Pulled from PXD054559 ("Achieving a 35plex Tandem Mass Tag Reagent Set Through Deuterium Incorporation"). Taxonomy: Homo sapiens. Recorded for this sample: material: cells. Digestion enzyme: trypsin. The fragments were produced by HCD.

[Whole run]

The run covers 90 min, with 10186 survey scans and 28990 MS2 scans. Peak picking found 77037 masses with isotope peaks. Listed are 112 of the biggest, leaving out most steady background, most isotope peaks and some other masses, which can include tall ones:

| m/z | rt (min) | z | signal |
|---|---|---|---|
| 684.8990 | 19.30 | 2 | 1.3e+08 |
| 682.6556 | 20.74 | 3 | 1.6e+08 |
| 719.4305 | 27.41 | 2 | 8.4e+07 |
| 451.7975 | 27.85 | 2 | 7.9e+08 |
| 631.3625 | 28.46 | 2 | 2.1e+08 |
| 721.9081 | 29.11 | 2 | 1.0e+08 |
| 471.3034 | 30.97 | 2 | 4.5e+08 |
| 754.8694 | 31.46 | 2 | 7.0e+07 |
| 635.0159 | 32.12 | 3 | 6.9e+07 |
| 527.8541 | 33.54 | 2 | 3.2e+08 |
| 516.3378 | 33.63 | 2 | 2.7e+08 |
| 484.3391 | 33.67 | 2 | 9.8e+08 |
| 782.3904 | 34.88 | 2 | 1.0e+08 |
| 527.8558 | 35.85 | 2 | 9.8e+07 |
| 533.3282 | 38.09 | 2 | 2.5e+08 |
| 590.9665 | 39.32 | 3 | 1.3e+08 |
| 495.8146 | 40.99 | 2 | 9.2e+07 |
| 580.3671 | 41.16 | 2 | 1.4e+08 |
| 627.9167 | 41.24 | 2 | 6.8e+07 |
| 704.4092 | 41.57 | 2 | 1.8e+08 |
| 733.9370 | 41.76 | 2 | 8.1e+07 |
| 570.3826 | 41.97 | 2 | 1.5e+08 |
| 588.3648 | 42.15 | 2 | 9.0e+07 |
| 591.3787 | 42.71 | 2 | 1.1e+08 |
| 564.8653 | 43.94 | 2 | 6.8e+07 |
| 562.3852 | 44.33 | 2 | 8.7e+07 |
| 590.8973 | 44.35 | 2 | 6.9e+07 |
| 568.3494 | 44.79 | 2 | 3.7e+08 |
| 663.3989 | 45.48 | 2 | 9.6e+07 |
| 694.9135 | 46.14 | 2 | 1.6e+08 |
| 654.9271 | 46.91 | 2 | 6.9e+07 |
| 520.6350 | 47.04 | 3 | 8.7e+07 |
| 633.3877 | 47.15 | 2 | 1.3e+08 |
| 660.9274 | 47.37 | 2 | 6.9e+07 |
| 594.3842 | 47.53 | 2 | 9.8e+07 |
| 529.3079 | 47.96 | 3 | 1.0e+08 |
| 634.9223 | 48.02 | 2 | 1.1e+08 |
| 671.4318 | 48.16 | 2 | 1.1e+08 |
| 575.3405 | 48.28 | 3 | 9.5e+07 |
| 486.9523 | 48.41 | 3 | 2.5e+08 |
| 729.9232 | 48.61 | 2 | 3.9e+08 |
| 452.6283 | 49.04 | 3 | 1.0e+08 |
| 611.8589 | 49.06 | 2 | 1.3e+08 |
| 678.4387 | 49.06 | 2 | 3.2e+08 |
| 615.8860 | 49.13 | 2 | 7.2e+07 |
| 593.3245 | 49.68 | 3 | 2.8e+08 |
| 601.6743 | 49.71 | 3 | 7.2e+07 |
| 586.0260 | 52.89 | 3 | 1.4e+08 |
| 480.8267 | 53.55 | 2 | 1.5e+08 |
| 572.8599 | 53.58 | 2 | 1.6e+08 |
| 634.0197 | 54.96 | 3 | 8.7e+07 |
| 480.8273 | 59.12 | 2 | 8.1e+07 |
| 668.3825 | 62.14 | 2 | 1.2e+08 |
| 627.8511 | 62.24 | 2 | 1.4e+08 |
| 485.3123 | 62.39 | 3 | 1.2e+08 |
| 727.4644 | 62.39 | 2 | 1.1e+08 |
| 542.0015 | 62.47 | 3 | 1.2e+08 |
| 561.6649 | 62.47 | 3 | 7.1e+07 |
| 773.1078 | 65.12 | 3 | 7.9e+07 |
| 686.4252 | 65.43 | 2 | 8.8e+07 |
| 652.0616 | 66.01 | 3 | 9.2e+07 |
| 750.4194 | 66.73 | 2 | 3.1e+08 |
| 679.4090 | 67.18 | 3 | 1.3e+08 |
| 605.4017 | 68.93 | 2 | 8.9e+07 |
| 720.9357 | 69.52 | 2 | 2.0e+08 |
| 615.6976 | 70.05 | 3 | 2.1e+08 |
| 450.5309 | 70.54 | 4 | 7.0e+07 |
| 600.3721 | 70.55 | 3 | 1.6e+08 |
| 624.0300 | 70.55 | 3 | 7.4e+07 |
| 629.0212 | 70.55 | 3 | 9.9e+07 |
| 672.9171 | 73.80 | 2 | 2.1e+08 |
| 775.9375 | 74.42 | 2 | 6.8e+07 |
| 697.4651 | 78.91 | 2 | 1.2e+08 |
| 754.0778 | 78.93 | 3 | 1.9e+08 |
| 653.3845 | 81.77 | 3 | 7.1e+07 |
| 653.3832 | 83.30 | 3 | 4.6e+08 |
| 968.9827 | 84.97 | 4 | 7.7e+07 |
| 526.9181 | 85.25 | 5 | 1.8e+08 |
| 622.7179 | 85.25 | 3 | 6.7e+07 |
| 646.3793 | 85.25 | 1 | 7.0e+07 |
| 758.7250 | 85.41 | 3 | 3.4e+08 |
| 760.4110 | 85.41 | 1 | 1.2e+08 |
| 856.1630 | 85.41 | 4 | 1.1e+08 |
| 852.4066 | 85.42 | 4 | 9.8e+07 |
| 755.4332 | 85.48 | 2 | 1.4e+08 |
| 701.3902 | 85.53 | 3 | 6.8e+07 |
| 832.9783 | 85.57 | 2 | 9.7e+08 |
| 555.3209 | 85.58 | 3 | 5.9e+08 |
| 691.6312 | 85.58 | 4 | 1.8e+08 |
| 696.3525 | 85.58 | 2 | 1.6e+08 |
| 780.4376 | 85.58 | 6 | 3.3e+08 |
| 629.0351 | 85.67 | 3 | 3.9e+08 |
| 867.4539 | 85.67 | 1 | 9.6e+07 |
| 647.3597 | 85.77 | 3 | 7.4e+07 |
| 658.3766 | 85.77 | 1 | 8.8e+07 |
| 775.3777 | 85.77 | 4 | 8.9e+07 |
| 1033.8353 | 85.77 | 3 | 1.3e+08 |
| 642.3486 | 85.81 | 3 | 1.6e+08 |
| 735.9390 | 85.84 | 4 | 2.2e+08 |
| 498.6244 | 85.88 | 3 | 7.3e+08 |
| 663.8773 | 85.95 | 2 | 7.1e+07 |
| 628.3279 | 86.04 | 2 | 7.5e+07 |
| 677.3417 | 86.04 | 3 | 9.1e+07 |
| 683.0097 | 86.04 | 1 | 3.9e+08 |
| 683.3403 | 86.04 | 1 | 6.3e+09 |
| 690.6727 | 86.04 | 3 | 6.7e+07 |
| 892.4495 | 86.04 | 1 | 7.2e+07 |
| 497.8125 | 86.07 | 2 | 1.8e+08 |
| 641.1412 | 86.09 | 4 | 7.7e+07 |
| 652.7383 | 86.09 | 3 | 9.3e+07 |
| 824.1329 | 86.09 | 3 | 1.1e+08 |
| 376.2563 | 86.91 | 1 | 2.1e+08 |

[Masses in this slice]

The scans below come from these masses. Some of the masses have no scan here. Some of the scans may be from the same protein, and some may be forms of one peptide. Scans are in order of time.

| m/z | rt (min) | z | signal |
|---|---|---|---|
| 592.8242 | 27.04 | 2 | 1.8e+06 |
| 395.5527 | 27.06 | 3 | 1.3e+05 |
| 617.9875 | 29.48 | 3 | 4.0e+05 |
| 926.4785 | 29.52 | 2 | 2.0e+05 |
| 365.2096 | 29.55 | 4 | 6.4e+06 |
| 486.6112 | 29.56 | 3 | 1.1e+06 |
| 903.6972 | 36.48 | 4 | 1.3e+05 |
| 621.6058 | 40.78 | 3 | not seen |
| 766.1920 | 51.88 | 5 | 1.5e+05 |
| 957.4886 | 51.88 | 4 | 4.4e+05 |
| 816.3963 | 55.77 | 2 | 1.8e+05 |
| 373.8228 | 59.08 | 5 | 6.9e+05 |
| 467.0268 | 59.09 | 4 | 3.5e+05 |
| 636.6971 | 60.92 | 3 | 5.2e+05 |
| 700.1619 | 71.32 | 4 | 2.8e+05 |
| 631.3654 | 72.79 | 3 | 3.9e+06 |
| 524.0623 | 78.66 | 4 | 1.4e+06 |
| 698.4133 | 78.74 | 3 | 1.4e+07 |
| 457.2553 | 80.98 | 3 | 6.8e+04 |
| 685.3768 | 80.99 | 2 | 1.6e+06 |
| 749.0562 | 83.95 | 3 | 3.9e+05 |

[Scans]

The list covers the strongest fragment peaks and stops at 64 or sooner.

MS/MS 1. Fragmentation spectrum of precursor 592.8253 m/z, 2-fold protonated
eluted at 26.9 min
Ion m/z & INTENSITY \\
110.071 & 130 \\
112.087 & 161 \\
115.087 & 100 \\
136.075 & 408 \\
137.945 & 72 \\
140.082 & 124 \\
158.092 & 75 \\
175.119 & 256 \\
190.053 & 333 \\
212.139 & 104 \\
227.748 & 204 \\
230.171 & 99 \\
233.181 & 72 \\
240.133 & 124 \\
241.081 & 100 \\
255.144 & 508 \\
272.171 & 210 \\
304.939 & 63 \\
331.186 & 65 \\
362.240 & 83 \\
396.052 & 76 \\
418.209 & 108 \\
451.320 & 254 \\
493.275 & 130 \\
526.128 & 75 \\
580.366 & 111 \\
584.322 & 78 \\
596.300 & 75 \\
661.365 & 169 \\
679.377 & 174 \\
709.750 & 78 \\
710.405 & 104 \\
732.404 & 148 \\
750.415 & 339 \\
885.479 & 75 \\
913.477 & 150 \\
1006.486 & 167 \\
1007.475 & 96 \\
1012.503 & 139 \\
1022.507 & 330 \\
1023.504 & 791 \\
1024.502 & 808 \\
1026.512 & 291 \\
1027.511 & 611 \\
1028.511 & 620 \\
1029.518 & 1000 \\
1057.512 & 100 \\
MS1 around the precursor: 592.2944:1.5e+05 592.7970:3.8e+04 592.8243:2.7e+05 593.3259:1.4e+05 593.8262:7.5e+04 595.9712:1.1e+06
Peptide: [+304.2071]-GMVSAYPR, 99%
Protein: DNA replication licensing factor MCM4 (MCM4, P33991)
Assignments:
175.119: y1
272.171: y2
362.240: b1
493.275: b2
679.377: b4
750.415: b5
913.477: b6
158.092: y1-NH3
255.144: y2-NH3
418.209: y3-NH3
661.365: b4-H2O
732.404: b5-H2O
885.479: a6
112.087: imm R-NH3
136.075: imm Y

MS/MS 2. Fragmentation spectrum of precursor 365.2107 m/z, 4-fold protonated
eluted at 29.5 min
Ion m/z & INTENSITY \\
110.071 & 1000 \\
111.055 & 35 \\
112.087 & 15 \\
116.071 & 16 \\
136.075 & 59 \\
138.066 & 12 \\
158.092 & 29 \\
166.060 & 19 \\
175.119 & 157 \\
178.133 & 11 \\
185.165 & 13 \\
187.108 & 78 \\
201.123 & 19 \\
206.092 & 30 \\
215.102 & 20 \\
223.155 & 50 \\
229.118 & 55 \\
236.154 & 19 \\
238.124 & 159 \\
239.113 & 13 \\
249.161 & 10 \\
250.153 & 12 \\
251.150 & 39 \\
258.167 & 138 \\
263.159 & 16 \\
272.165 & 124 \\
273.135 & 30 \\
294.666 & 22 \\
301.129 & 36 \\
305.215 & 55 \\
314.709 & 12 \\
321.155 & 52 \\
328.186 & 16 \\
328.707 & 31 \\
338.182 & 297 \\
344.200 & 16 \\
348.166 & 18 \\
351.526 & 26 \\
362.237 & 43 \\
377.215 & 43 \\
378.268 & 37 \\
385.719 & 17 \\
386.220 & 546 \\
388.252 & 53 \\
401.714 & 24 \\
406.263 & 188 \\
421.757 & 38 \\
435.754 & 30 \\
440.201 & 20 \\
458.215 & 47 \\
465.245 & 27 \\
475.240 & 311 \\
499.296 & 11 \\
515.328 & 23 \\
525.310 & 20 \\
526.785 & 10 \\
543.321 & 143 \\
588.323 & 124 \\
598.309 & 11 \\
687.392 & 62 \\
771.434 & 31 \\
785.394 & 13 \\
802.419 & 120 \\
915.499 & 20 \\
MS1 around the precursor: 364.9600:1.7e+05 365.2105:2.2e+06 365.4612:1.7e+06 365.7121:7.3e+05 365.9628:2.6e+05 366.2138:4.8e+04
Peptide: [+304.2071]-THIDVIHYR, 99%
Protein: DNA replication licensing factor MCM4 (MCM4, P33991)
Assignments:
175.119: y1
338.182: y2
475.240: y3
238.124: y3(2+)
588.323: y4
294.666: y4(2+)
687.392: y5
344.200: y5(2+)
802.419: y6
401.714: y6(2+)
915.499: y7
526.785: y8(2+)
351.526: y8(3+)
406.263: b1
543.321: b2
272.165: b2(2+)
328.707: b3(2+)
771.434: b4
386.220: b4(2+)
435.754: b5(2+)
158.092: y1-NH3
321.155: y2-NH3
458.215: y3-NH3
785.394: y6-NH3
525.310: b2-H2O
263.159: b2-H2O(2+)
377.215: b4-H2O(2+)
378.268: a1
515.328: a2
187.108: internal DV-CO
201.123: internal ID-CO
215.102: internal DV
223.155: internal HI-CO
229.118: internal ID
251.150: internal HI
273.135: internal HY-CO
301.129: internal HY
328.186: internal IDV
465.245: internal HIDV
110.071: imm H
112.087: imm R-NH3
136.075: imm Y
305.215: intact tag

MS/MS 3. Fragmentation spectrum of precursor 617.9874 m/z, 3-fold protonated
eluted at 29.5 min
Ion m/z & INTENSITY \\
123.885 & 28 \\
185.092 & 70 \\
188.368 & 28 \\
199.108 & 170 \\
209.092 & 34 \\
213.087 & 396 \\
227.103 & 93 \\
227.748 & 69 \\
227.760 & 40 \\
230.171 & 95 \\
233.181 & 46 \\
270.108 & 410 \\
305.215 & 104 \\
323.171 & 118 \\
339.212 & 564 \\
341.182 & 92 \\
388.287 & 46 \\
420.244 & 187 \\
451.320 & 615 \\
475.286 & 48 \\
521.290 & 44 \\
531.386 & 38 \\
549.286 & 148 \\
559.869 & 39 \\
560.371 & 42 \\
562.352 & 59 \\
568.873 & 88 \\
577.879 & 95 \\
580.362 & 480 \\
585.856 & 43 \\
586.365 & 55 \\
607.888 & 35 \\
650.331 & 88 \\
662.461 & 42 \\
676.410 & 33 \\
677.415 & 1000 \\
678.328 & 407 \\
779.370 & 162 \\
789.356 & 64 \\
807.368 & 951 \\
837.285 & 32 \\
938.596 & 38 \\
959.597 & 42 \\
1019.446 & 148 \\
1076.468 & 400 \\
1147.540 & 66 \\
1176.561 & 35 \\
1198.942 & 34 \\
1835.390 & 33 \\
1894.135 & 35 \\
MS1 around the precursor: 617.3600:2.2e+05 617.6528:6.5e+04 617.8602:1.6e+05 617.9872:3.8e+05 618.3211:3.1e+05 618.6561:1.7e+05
Peptide: [+304.2071]-DEEEPDGVPEK[+304.2071], 99%
Protein: PRKC apoptosis WT1 regulator protein (PAWR, Q96IZ0)
Assignments:
451.320: y1
580.362: y2
677.415: y3
339.212: y3(2+)
420.244: b1
549.286: b2
678.328: b3
807.368: b4
1019.446: b6
1076.468: b7
562.352: y2-H2O
789.356: b4-H2O
521.290: a2
650.331: a3
779.370: a4
185.092: internal PD-CO
199.108: internal EP-CO
209.092: internal EP-H2O
213.087: internal PD
227.103: internal EP
270.108: internal PDG
305.215: intact tag

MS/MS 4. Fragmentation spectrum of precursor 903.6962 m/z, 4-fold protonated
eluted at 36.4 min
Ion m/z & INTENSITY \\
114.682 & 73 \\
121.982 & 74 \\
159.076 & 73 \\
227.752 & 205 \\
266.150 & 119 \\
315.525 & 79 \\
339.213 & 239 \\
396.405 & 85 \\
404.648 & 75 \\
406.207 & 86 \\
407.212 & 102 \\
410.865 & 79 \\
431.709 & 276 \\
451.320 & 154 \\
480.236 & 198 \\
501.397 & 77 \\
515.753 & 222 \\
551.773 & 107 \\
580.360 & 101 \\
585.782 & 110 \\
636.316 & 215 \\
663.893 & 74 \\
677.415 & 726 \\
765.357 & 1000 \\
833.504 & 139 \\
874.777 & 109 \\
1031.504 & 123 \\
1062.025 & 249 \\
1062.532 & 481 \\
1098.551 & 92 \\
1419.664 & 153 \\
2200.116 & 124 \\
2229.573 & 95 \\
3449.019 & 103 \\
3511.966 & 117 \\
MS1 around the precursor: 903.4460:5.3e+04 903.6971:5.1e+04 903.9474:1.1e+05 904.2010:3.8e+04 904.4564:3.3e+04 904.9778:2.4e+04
Peptide: [+304.2071]-SEDEPPAASASAAPPPQRDEEEPDGVPEK[+304.2071] picked at isotope +1, 85%; another sequence or form, 15%
Protein: PRKC apoptosis WT1 regulator protein (PAWR, Q96IZ0)
Assignments:
451.320: y1
580.360: y2
677.415: y3
339.213: y3(2+)
833.504: y5
1062.025: y16(2+)
636.316: b3
765.357: b4
159.076: internal AS
266.150: internal PPA
1062.532: y16(2+) M+1

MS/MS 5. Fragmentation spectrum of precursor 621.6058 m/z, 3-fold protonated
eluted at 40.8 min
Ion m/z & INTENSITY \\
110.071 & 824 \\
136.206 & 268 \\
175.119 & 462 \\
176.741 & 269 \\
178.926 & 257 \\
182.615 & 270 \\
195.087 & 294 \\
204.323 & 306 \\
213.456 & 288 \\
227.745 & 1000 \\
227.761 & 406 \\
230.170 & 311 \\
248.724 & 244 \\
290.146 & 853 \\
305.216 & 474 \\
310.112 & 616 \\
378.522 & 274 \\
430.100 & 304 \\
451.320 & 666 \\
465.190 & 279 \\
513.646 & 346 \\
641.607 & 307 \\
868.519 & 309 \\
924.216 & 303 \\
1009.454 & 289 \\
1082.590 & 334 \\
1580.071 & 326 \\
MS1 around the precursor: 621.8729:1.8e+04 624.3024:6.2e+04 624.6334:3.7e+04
Peptide: no peptide assigned

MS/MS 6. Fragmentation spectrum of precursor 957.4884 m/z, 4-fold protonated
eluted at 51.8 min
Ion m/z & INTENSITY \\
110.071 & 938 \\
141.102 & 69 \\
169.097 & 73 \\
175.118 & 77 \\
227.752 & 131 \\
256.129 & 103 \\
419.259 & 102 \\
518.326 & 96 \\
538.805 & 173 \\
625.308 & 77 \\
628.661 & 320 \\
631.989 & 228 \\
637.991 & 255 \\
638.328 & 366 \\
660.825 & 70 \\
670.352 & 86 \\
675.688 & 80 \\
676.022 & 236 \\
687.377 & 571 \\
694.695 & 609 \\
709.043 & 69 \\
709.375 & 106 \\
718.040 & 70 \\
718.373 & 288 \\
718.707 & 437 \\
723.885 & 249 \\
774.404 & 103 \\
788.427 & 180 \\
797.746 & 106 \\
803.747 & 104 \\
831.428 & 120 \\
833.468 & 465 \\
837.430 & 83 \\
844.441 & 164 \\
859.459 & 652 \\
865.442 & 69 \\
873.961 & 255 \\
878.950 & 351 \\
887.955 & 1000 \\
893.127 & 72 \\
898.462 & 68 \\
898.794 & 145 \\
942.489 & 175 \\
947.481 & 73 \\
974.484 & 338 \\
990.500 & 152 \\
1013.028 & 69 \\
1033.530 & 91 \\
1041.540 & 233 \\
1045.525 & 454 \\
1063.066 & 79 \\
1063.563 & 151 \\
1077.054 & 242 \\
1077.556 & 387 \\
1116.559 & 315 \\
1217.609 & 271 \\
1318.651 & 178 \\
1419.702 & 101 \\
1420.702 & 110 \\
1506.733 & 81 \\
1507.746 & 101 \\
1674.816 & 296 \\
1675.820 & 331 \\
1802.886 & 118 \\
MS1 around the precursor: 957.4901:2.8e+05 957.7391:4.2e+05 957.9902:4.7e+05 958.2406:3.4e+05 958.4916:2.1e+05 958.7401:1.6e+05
Peptide: [+304.2071]-NVLSDSRPAMAPGSSHLGAPASTTTAADATPSGSLAR, 99%
Protein: Coronin-1B (CORO1B, Q9BR76)
Assignments:
175.118: y1
687.377: y7
788.427: y8
859.459: y9
974.484: y10
1045.525: y11
1116.559: y12
1217.609: y13
1318.651: y14
1419.702: y15
1506.733: y16
1674.816: y18
1802.886: y20
419.259: b1
518.326: b2
833.468: b5
538.805: b7(2+)
723.885: b11(2+)
844.441: b14(2+)
887.955: b15(2+)
637.991: b16(3+)
1013.028: b17(2+)
675.688: b17(3+)
1041.540: b18(2+)
694.695: b18(3+)
1077.054: b19(2+)
718.373: b19(3+)
774.404: b21(3+)
670.352: y7-NH3
878.950: b15-H2O(2+)
947.481: b16-H2O(2+)
141.102: internal PA-CO
169.097: internal PA
256.129: internal PAS
110.071: imm H
638.328: b16(3+) M+1
718.707: b19(3+) M+1
1077.556: b19(2+) M+1
1420.702: y15 M+1
1507.746: y16 M+1
1675.820: y18 M+1

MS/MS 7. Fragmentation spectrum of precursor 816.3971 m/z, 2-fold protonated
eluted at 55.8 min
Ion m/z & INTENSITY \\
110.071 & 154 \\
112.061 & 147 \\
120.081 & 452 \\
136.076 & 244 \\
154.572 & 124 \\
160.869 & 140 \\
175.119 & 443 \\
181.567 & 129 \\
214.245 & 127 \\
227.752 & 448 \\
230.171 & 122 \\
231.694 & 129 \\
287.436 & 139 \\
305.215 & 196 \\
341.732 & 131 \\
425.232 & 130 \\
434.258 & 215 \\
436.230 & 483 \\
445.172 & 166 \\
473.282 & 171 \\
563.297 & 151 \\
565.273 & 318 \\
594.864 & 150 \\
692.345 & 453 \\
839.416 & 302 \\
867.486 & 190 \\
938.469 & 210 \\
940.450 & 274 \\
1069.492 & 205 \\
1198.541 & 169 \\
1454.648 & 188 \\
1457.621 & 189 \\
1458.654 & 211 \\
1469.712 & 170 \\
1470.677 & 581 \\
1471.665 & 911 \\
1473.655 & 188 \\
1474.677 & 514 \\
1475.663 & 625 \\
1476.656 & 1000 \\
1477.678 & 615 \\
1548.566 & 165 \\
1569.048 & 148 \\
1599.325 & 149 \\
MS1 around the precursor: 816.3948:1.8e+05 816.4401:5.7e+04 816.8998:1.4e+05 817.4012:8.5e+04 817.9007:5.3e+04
Peptide: [+304.2071]-EEEFVEEFNR, 99%
Protein: E3 ubiquitin-protein ligase XIAP (XIAP, P98170)
Assignments:
175.119: y1
436.230: y3
565.273: y4
940.450: y7
1069.492: y8
1198.541: y9
434.258: b1
563.297: b2
692.345: b3
839.416: b4
938.469: b5
120.081: imm F
305.215: intact tag

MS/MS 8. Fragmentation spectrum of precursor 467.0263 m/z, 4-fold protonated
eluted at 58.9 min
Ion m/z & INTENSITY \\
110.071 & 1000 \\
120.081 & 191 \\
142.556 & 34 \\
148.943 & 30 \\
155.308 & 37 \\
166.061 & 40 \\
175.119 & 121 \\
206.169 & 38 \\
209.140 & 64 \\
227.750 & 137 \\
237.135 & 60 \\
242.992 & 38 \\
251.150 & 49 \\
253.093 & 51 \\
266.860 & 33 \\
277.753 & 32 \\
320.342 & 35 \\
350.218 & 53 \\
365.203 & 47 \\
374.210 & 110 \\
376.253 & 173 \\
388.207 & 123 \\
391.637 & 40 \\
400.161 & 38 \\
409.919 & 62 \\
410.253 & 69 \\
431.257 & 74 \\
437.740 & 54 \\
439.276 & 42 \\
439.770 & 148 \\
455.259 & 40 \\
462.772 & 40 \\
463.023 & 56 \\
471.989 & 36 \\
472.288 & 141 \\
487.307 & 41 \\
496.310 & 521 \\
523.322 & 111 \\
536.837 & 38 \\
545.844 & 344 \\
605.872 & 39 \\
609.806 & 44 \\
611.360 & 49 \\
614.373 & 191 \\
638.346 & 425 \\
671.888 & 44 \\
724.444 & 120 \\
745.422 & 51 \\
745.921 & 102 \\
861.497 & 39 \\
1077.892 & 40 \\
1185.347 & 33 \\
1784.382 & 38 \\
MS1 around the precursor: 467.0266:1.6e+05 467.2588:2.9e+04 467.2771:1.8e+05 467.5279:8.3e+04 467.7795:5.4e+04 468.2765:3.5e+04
Peptide: [+304.2071]-AFDHVLHLRPLSR, 99%
Protein: Nucleolar protein 6 (NOL6, Q9H6R4)
Assignments:
175.119: y1
472.288: y4
439.770: y7(2+)
496.310: y8(2+)
545.844: y9(2+)
614.373: y10(2+)
409.919: y10(3+)
671.888: y11(2+)
745.422: y12(2+)
376.253: b1
523.322: b2
638.346: b3
388.207: b4(2+)
437.740: b5(2+)
455.259: y4-NH3
611.360: y5-NH3
724.444: y6-NH3
861.497: y7-NH3
431.257: y7-NH3(2+)
487.307: y8-H2O(2+)
536.837: y9-H2O(2+)
462.772: precursor-NH3(4+)
209.140: internal HV-CO
237.135: internal HV
251.150: internal LH
253.093: internal DH
350.218: internal HVL
400.161: internal FDH
110.071: imm H
120.081: imm F
410.253: y10(3+) M+1
463.023: precursor-NH3(4+) M+1

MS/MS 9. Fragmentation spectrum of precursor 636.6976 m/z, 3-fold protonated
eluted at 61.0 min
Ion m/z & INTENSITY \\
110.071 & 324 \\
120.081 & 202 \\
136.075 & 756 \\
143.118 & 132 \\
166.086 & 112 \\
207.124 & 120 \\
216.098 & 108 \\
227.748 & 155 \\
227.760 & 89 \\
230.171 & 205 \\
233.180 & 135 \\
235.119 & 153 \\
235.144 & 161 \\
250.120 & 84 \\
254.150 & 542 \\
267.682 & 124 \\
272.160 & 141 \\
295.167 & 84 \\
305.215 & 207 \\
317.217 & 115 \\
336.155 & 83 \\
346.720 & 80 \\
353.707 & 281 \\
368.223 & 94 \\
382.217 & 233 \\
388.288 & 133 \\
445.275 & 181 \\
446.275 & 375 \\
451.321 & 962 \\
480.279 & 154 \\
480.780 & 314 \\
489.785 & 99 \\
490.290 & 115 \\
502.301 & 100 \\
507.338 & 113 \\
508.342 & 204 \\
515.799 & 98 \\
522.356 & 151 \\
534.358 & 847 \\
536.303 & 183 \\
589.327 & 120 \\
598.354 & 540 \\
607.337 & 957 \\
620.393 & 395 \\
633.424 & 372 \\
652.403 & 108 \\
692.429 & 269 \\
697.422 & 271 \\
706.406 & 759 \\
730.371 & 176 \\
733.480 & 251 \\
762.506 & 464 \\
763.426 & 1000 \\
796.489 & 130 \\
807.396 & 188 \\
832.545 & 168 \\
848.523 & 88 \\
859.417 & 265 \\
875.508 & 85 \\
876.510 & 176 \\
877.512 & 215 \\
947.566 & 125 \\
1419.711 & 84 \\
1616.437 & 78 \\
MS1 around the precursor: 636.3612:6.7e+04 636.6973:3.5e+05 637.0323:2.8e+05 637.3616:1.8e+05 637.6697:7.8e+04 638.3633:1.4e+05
Peptide: [+304.2071]-GSSAVGLTAYVM[+15.9949]K[+304.2071], 99%
Protein: DNA replication licensing factor MCM4 (MCM4, P33991)
Assignments:
451.321: y1
598.354: y2
697.422: y3
536.303: b3
607.337: b4
706.406: b5
763.426: b6
876.510: b7
534.358: y2-CH4SO
633.424: y3-CH4SO
796.489: y4-CH4SO
589.327: b4-H2O
254.150: internal GLT-H2O
272.160: internal GLT
336.155: internal TAY
136.075: imm Y
305.215: intact tag

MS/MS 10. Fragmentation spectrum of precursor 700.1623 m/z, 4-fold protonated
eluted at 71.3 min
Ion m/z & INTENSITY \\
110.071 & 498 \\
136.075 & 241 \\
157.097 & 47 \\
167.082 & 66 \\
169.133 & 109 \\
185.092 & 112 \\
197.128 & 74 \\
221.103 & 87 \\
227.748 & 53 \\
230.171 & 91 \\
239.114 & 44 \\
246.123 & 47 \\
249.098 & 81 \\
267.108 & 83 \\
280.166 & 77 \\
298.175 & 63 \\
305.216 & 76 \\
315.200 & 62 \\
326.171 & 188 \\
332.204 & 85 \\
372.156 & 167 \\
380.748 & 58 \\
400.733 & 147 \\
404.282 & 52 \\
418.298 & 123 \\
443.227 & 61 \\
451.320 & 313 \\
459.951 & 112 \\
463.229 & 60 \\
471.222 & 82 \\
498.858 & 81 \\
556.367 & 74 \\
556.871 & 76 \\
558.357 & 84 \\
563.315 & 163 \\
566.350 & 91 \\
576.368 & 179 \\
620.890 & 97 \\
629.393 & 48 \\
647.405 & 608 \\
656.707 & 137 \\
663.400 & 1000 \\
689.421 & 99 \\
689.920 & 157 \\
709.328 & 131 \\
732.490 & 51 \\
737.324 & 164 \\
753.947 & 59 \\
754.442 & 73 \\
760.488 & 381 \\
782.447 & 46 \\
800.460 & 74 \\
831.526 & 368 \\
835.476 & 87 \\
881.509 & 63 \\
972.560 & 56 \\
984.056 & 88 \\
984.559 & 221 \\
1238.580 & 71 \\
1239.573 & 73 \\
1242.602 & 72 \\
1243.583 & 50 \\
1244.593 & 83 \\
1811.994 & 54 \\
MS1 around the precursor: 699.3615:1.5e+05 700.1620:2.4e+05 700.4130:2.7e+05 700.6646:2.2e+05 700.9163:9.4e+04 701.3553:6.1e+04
Peptide: [+304.2071]-LASALAPSIYEHEDIK[+304.2071]K[+304.2071], 99%
Protein: DNA replication licensing factor MCM4 (MCM4, P33991)
Assignments:
451.320: y1
498.858: y3(2+)
556.367: y4(2+)
620.890: y5(2+)
689.421: y6(2+)
459.951: y6(3+)
753.947: y7(2+)
835.476: y8(2+)
984.056: y11(2+)
418.298: b1
576.368: b3
647.405: b4
760.488: b5
831.526: b6
558.357: b3-H2O
629.393: b4-H2O
732.490: a5
157.097: internal PS-CO
167.082: internal PS-H2O
185.092: internal PS
239.114: internal EH-CO
249.098: internal EH-H2O
267.108: internal EH
280.166: internal PSI-H2O
298.175: internal PSI
110.071: imm H
136.075: imm Y
305.216: intact tag
556.871: y4(2+) M+1
689.920: y6(2+) M+1
754.442: y7(2+) M+1

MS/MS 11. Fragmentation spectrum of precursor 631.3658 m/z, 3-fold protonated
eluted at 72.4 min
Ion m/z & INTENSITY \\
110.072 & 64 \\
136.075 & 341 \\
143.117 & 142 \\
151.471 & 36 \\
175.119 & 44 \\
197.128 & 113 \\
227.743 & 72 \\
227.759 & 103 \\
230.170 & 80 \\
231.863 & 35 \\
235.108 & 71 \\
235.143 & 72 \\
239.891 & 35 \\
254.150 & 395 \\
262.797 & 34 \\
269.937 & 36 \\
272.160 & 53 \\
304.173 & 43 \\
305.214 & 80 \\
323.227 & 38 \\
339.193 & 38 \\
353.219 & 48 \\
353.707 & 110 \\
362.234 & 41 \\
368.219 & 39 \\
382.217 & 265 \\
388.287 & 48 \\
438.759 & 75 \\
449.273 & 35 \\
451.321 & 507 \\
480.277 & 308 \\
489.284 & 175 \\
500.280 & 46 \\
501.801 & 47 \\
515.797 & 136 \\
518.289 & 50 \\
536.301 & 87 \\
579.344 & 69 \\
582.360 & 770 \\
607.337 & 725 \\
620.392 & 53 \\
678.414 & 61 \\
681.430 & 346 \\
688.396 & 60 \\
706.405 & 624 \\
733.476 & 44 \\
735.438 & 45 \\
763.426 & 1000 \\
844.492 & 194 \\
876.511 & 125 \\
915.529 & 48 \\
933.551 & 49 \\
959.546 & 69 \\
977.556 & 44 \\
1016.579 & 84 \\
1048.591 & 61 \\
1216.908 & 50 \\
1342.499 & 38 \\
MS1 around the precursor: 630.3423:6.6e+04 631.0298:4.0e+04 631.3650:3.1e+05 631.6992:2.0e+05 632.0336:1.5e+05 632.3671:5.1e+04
Against scan 9, the neutral mass is about 16.00 Da lighter. Shared peaks include scan 9's b3, b4, b5, b6, b7 and y1. Moved by the same mass: that scan's y2 to 582.360, y3 to 681.430.
Peptide: [+304.2071]-GSSAVGLTAYVMK[+304.2071], 99%
Protein: DNA replication licensing factor MCM4 (MCM4, P33991)
Assignments:
451.321: y1
582.360: y2
681.430: y3
844.492: y4
915.529: y5
1016.579: y6
362.234: b1
449.273: b2
536.301: b3
607.337: b4
706.405: b5
763.426: b6
876.511: b7
977.556: b8
1048.591: b9
500.280: y6-NH3(2+)
518.289: b3-H2O
688.396: b5-H2O
959.546: b8-H2O
579.344: a4
678.414: a5
235.108: internal AY
254.150: internal GLT-H2O
272.160: internal GLT
136.075: imm Y
305.214: intact tag

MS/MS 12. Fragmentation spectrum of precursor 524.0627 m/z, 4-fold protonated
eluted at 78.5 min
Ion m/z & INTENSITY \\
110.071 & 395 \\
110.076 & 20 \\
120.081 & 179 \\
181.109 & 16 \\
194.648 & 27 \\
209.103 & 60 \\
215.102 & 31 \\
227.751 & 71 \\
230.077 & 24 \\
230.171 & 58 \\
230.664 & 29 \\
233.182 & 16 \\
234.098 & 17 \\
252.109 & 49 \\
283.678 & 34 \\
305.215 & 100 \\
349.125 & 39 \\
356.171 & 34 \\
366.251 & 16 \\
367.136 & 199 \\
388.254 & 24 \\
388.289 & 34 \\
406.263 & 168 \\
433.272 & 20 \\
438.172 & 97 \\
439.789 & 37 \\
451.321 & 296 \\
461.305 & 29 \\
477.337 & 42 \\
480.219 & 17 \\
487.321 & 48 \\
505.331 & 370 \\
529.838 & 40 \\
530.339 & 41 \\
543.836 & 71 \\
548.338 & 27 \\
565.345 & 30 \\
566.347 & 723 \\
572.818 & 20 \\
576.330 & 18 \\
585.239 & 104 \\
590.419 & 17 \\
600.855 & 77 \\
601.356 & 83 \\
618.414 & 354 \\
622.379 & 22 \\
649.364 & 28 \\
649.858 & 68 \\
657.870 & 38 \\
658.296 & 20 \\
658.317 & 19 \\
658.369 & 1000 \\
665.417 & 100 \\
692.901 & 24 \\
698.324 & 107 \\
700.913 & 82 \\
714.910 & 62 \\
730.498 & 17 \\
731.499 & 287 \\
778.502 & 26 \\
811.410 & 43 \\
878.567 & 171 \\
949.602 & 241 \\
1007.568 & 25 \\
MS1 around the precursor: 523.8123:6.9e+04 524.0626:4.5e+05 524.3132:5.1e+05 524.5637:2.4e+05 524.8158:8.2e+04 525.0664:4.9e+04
Peptide: [+304.2071]-TVILFAHNDLVDK[+304.2071], 99%
Protein: DNA replication licensing factor MCM4 (MCM4, P33991)
Assignments:
451.321: y1
566.347: y2
283.678: y2(2+)
665.417: y3
778.502: y4
1007.568: y6
572.818: y7(2+)
406.263: b1
505.331: b2
618.414: b3
731.499: b4
878.567: b5
949.602: b6
543.836: b7(2+)
600.855: b8(2+)
658.369: b9(2+)
714.910: b10(2+)
548.338: y2-H2O
487.321: b2-H2O
649.364: b9-H2O(2+)
649.858: b9-NH3(2+)
477.337: a2
590.419: a3
181.109: internal AH-CO
209.103: internal AH
215.102: internal VD
230.077: internal ND
252.109: internal HN
356.171: internal FAH
367.136: internal HND
438.172: internal AHND
480.219: internal HNDL
110.071: imm H
120.081: imm F
305.215: intact tag
601.356: b8(2+) M+1

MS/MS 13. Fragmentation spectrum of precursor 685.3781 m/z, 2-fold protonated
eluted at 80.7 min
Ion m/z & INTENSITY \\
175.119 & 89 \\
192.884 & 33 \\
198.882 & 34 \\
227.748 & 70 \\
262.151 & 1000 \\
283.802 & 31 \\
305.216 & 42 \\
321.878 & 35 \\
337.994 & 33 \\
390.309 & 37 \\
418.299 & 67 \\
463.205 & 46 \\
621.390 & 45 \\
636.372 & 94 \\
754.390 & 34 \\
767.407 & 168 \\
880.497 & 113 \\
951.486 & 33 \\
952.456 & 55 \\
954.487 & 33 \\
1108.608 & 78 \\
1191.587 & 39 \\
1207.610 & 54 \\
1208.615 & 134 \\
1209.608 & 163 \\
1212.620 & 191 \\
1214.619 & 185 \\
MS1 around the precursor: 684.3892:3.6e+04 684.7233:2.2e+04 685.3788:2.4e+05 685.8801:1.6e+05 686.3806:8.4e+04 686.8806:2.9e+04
Peptide: [+304.2071]-LSMMLLDSR, 99%
Protein: Nucleolar protein 6 (NOL6, Q9H6R4)
Assignments:
175.119: y1
262.151: y2
952.456: y8
418.299: b1
636.372: b3
767.407: b4
880.497: b5
1108.608: b7
390.309: a1
463.205: internal SMML
305.216: intact tag

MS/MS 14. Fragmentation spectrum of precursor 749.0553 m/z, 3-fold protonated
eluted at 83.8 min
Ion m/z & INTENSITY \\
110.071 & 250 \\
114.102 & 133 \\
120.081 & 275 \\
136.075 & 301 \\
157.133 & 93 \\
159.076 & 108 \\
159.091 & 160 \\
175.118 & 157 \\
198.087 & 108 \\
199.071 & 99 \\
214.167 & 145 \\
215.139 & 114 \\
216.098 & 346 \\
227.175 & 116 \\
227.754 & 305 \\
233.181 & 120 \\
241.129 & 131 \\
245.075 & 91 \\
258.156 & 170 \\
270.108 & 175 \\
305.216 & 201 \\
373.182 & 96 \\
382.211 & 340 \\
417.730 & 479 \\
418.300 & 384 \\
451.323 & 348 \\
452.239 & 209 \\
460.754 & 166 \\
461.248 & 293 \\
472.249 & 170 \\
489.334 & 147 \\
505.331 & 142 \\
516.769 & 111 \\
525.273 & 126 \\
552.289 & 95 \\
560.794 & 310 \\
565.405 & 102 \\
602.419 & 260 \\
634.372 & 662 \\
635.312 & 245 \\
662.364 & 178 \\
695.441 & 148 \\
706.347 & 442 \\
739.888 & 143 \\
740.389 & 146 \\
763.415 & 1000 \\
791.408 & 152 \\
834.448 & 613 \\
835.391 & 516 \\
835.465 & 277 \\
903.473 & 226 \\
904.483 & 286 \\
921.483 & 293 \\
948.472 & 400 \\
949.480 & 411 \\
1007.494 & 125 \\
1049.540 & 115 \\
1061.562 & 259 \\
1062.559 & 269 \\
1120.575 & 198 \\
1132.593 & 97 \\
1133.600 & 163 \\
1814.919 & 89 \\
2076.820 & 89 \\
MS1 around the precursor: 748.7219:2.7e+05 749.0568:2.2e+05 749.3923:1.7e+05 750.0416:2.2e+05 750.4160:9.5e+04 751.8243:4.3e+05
Peptide: [+304.2071]-LSEEASQALIEAYVDM[+15.9949]R, 90%
Protein: DNA replication licensing factor MCM4 (MCM4, P33991)
Assignments:
175.118: y1
706.347: y12(2+)
418.300: b1
505.331: b2
634.372: b3
763.415: b4
834.448: b5
921.483: b6
1049.540: b7
1120.575: b8
258.156: y2-CH4SO
373.182: y3-CH4SO
472.249: y4-CH4SO
635.312: y5-CH4SO
835.391: y7-CH4SO
948.472: y8-CH4SO
1061.562: y9-CH4SO
1132.593: y10-CH4SO
903.473: b6-H2O
136.075: imm Y
305.216: intact tag
949.480: y8-CH4SO M+1
1062.559: y9-CH4SO M+1

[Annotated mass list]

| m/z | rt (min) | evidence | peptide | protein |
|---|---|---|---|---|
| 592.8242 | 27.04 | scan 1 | [+304.2071]-GMVSAYPR | MCM4 |
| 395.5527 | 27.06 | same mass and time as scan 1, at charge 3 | [+304.2071]-GMVSAYPR | MCM4 |
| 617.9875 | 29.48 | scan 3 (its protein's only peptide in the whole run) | [+304.2071]-DEEEPDGVPEK[+304.2071] | PAWR (rests on one peptide) |
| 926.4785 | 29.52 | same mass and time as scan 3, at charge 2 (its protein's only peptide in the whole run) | [+304.2071]-DEEEPDGVPEK[+304.2071] | PAWR (rests on one peptide) |
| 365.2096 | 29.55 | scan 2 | [+304.2071]-THIDVIHYR | MCM4 |
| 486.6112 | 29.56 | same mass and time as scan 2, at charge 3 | [+304.2071]-THIDVIHYR | MCM4 |
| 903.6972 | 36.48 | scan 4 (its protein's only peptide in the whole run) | [+304.2071]-SEDEPPAASASAAPPPQRDEEEPDGVPEK[+304.2071] picked at isotope +1 | PAWR (rests on one peptide) |
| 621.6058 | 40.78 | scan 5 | not assigned | - |
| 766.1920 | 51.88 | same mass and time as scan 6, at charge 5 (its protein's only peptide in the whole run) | [+304.2071]-NVLSDSRPAMAPGSSHLGAPASTTTAADATPSGSLAR | CORO1B (rests on one peptide) |
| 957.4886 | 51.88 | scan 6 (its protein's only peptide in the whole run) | [+304.2071]-NVLSDSRPAMAPGSSHLGAPASTTTAADATPSGSLAR | CORO1B (rests on one peptide) |
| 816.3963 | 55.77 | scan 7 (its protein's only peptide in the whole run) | [+304.2071]-EEEFVEEFNR | XIAP (rests on one peptide) |
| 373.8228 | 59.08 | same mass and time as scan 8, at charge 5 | [+304.2071]-AFDHVLHLRPLSR | NOL6 |
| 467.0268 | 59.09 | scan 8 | [+304.2071]-AFDHVLHLRPLSR | NOL6 |
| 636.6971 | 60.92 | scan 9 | [+304.2071]-GSSAVGLTAYVM[+15.9949]K[+304.2071] | MCM4 |
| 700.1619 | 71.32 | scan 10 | [+304.2071]-LASALAPSIYEHEDIK[+304.2071]K[+304.2071] | MCM4 |
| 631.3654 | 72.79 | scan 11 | [+304.2071]-GSSAVGLTAYVMK[+304.2071] | MCM4 |
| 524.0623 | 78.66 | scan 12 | [+304.2071]-TVILFAHNDLVDK[+304.2071] | MCM4 |
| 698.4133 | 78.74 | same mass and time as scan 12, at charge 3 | [+304.2071]-TVILFAHNDLVDK[+304.2071] | MCM4 |
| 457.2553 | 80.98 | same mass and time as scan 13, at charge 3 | [+304.2071]-LSMMLLDSR | NOL6 |
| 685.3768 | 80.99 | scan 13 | [+304.2071]-LSMMLLDSR | NOL6 |
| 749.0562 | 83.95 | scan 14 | [+304.2071]-LSEEASQALIEAYVDM[+15.9949]R | MCM4 |

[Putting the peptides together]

- Scans 1, 2, 9, 10, 11, 12 and 14: 6 peptides of DNA replication licensing factor MCM4 (MCM4, P33991). These scans cover residues 369-381, 414-422, 462-478, 537-549, 702-718 and 725-732 of its 863 residues.
- Scans 3 and 4: 2 peptides of PRKC apoptosis WT1 regulator protein (PAWR, Q96IZ0). These scans cover residues 108-136 of its 340 residues.
- Scans 8 and 13: 2 peptides of Nucleolar protein 6 (NOL6, Q9H6R4). These scans cover residues 443-451 and 469-481 of its 1146 residues.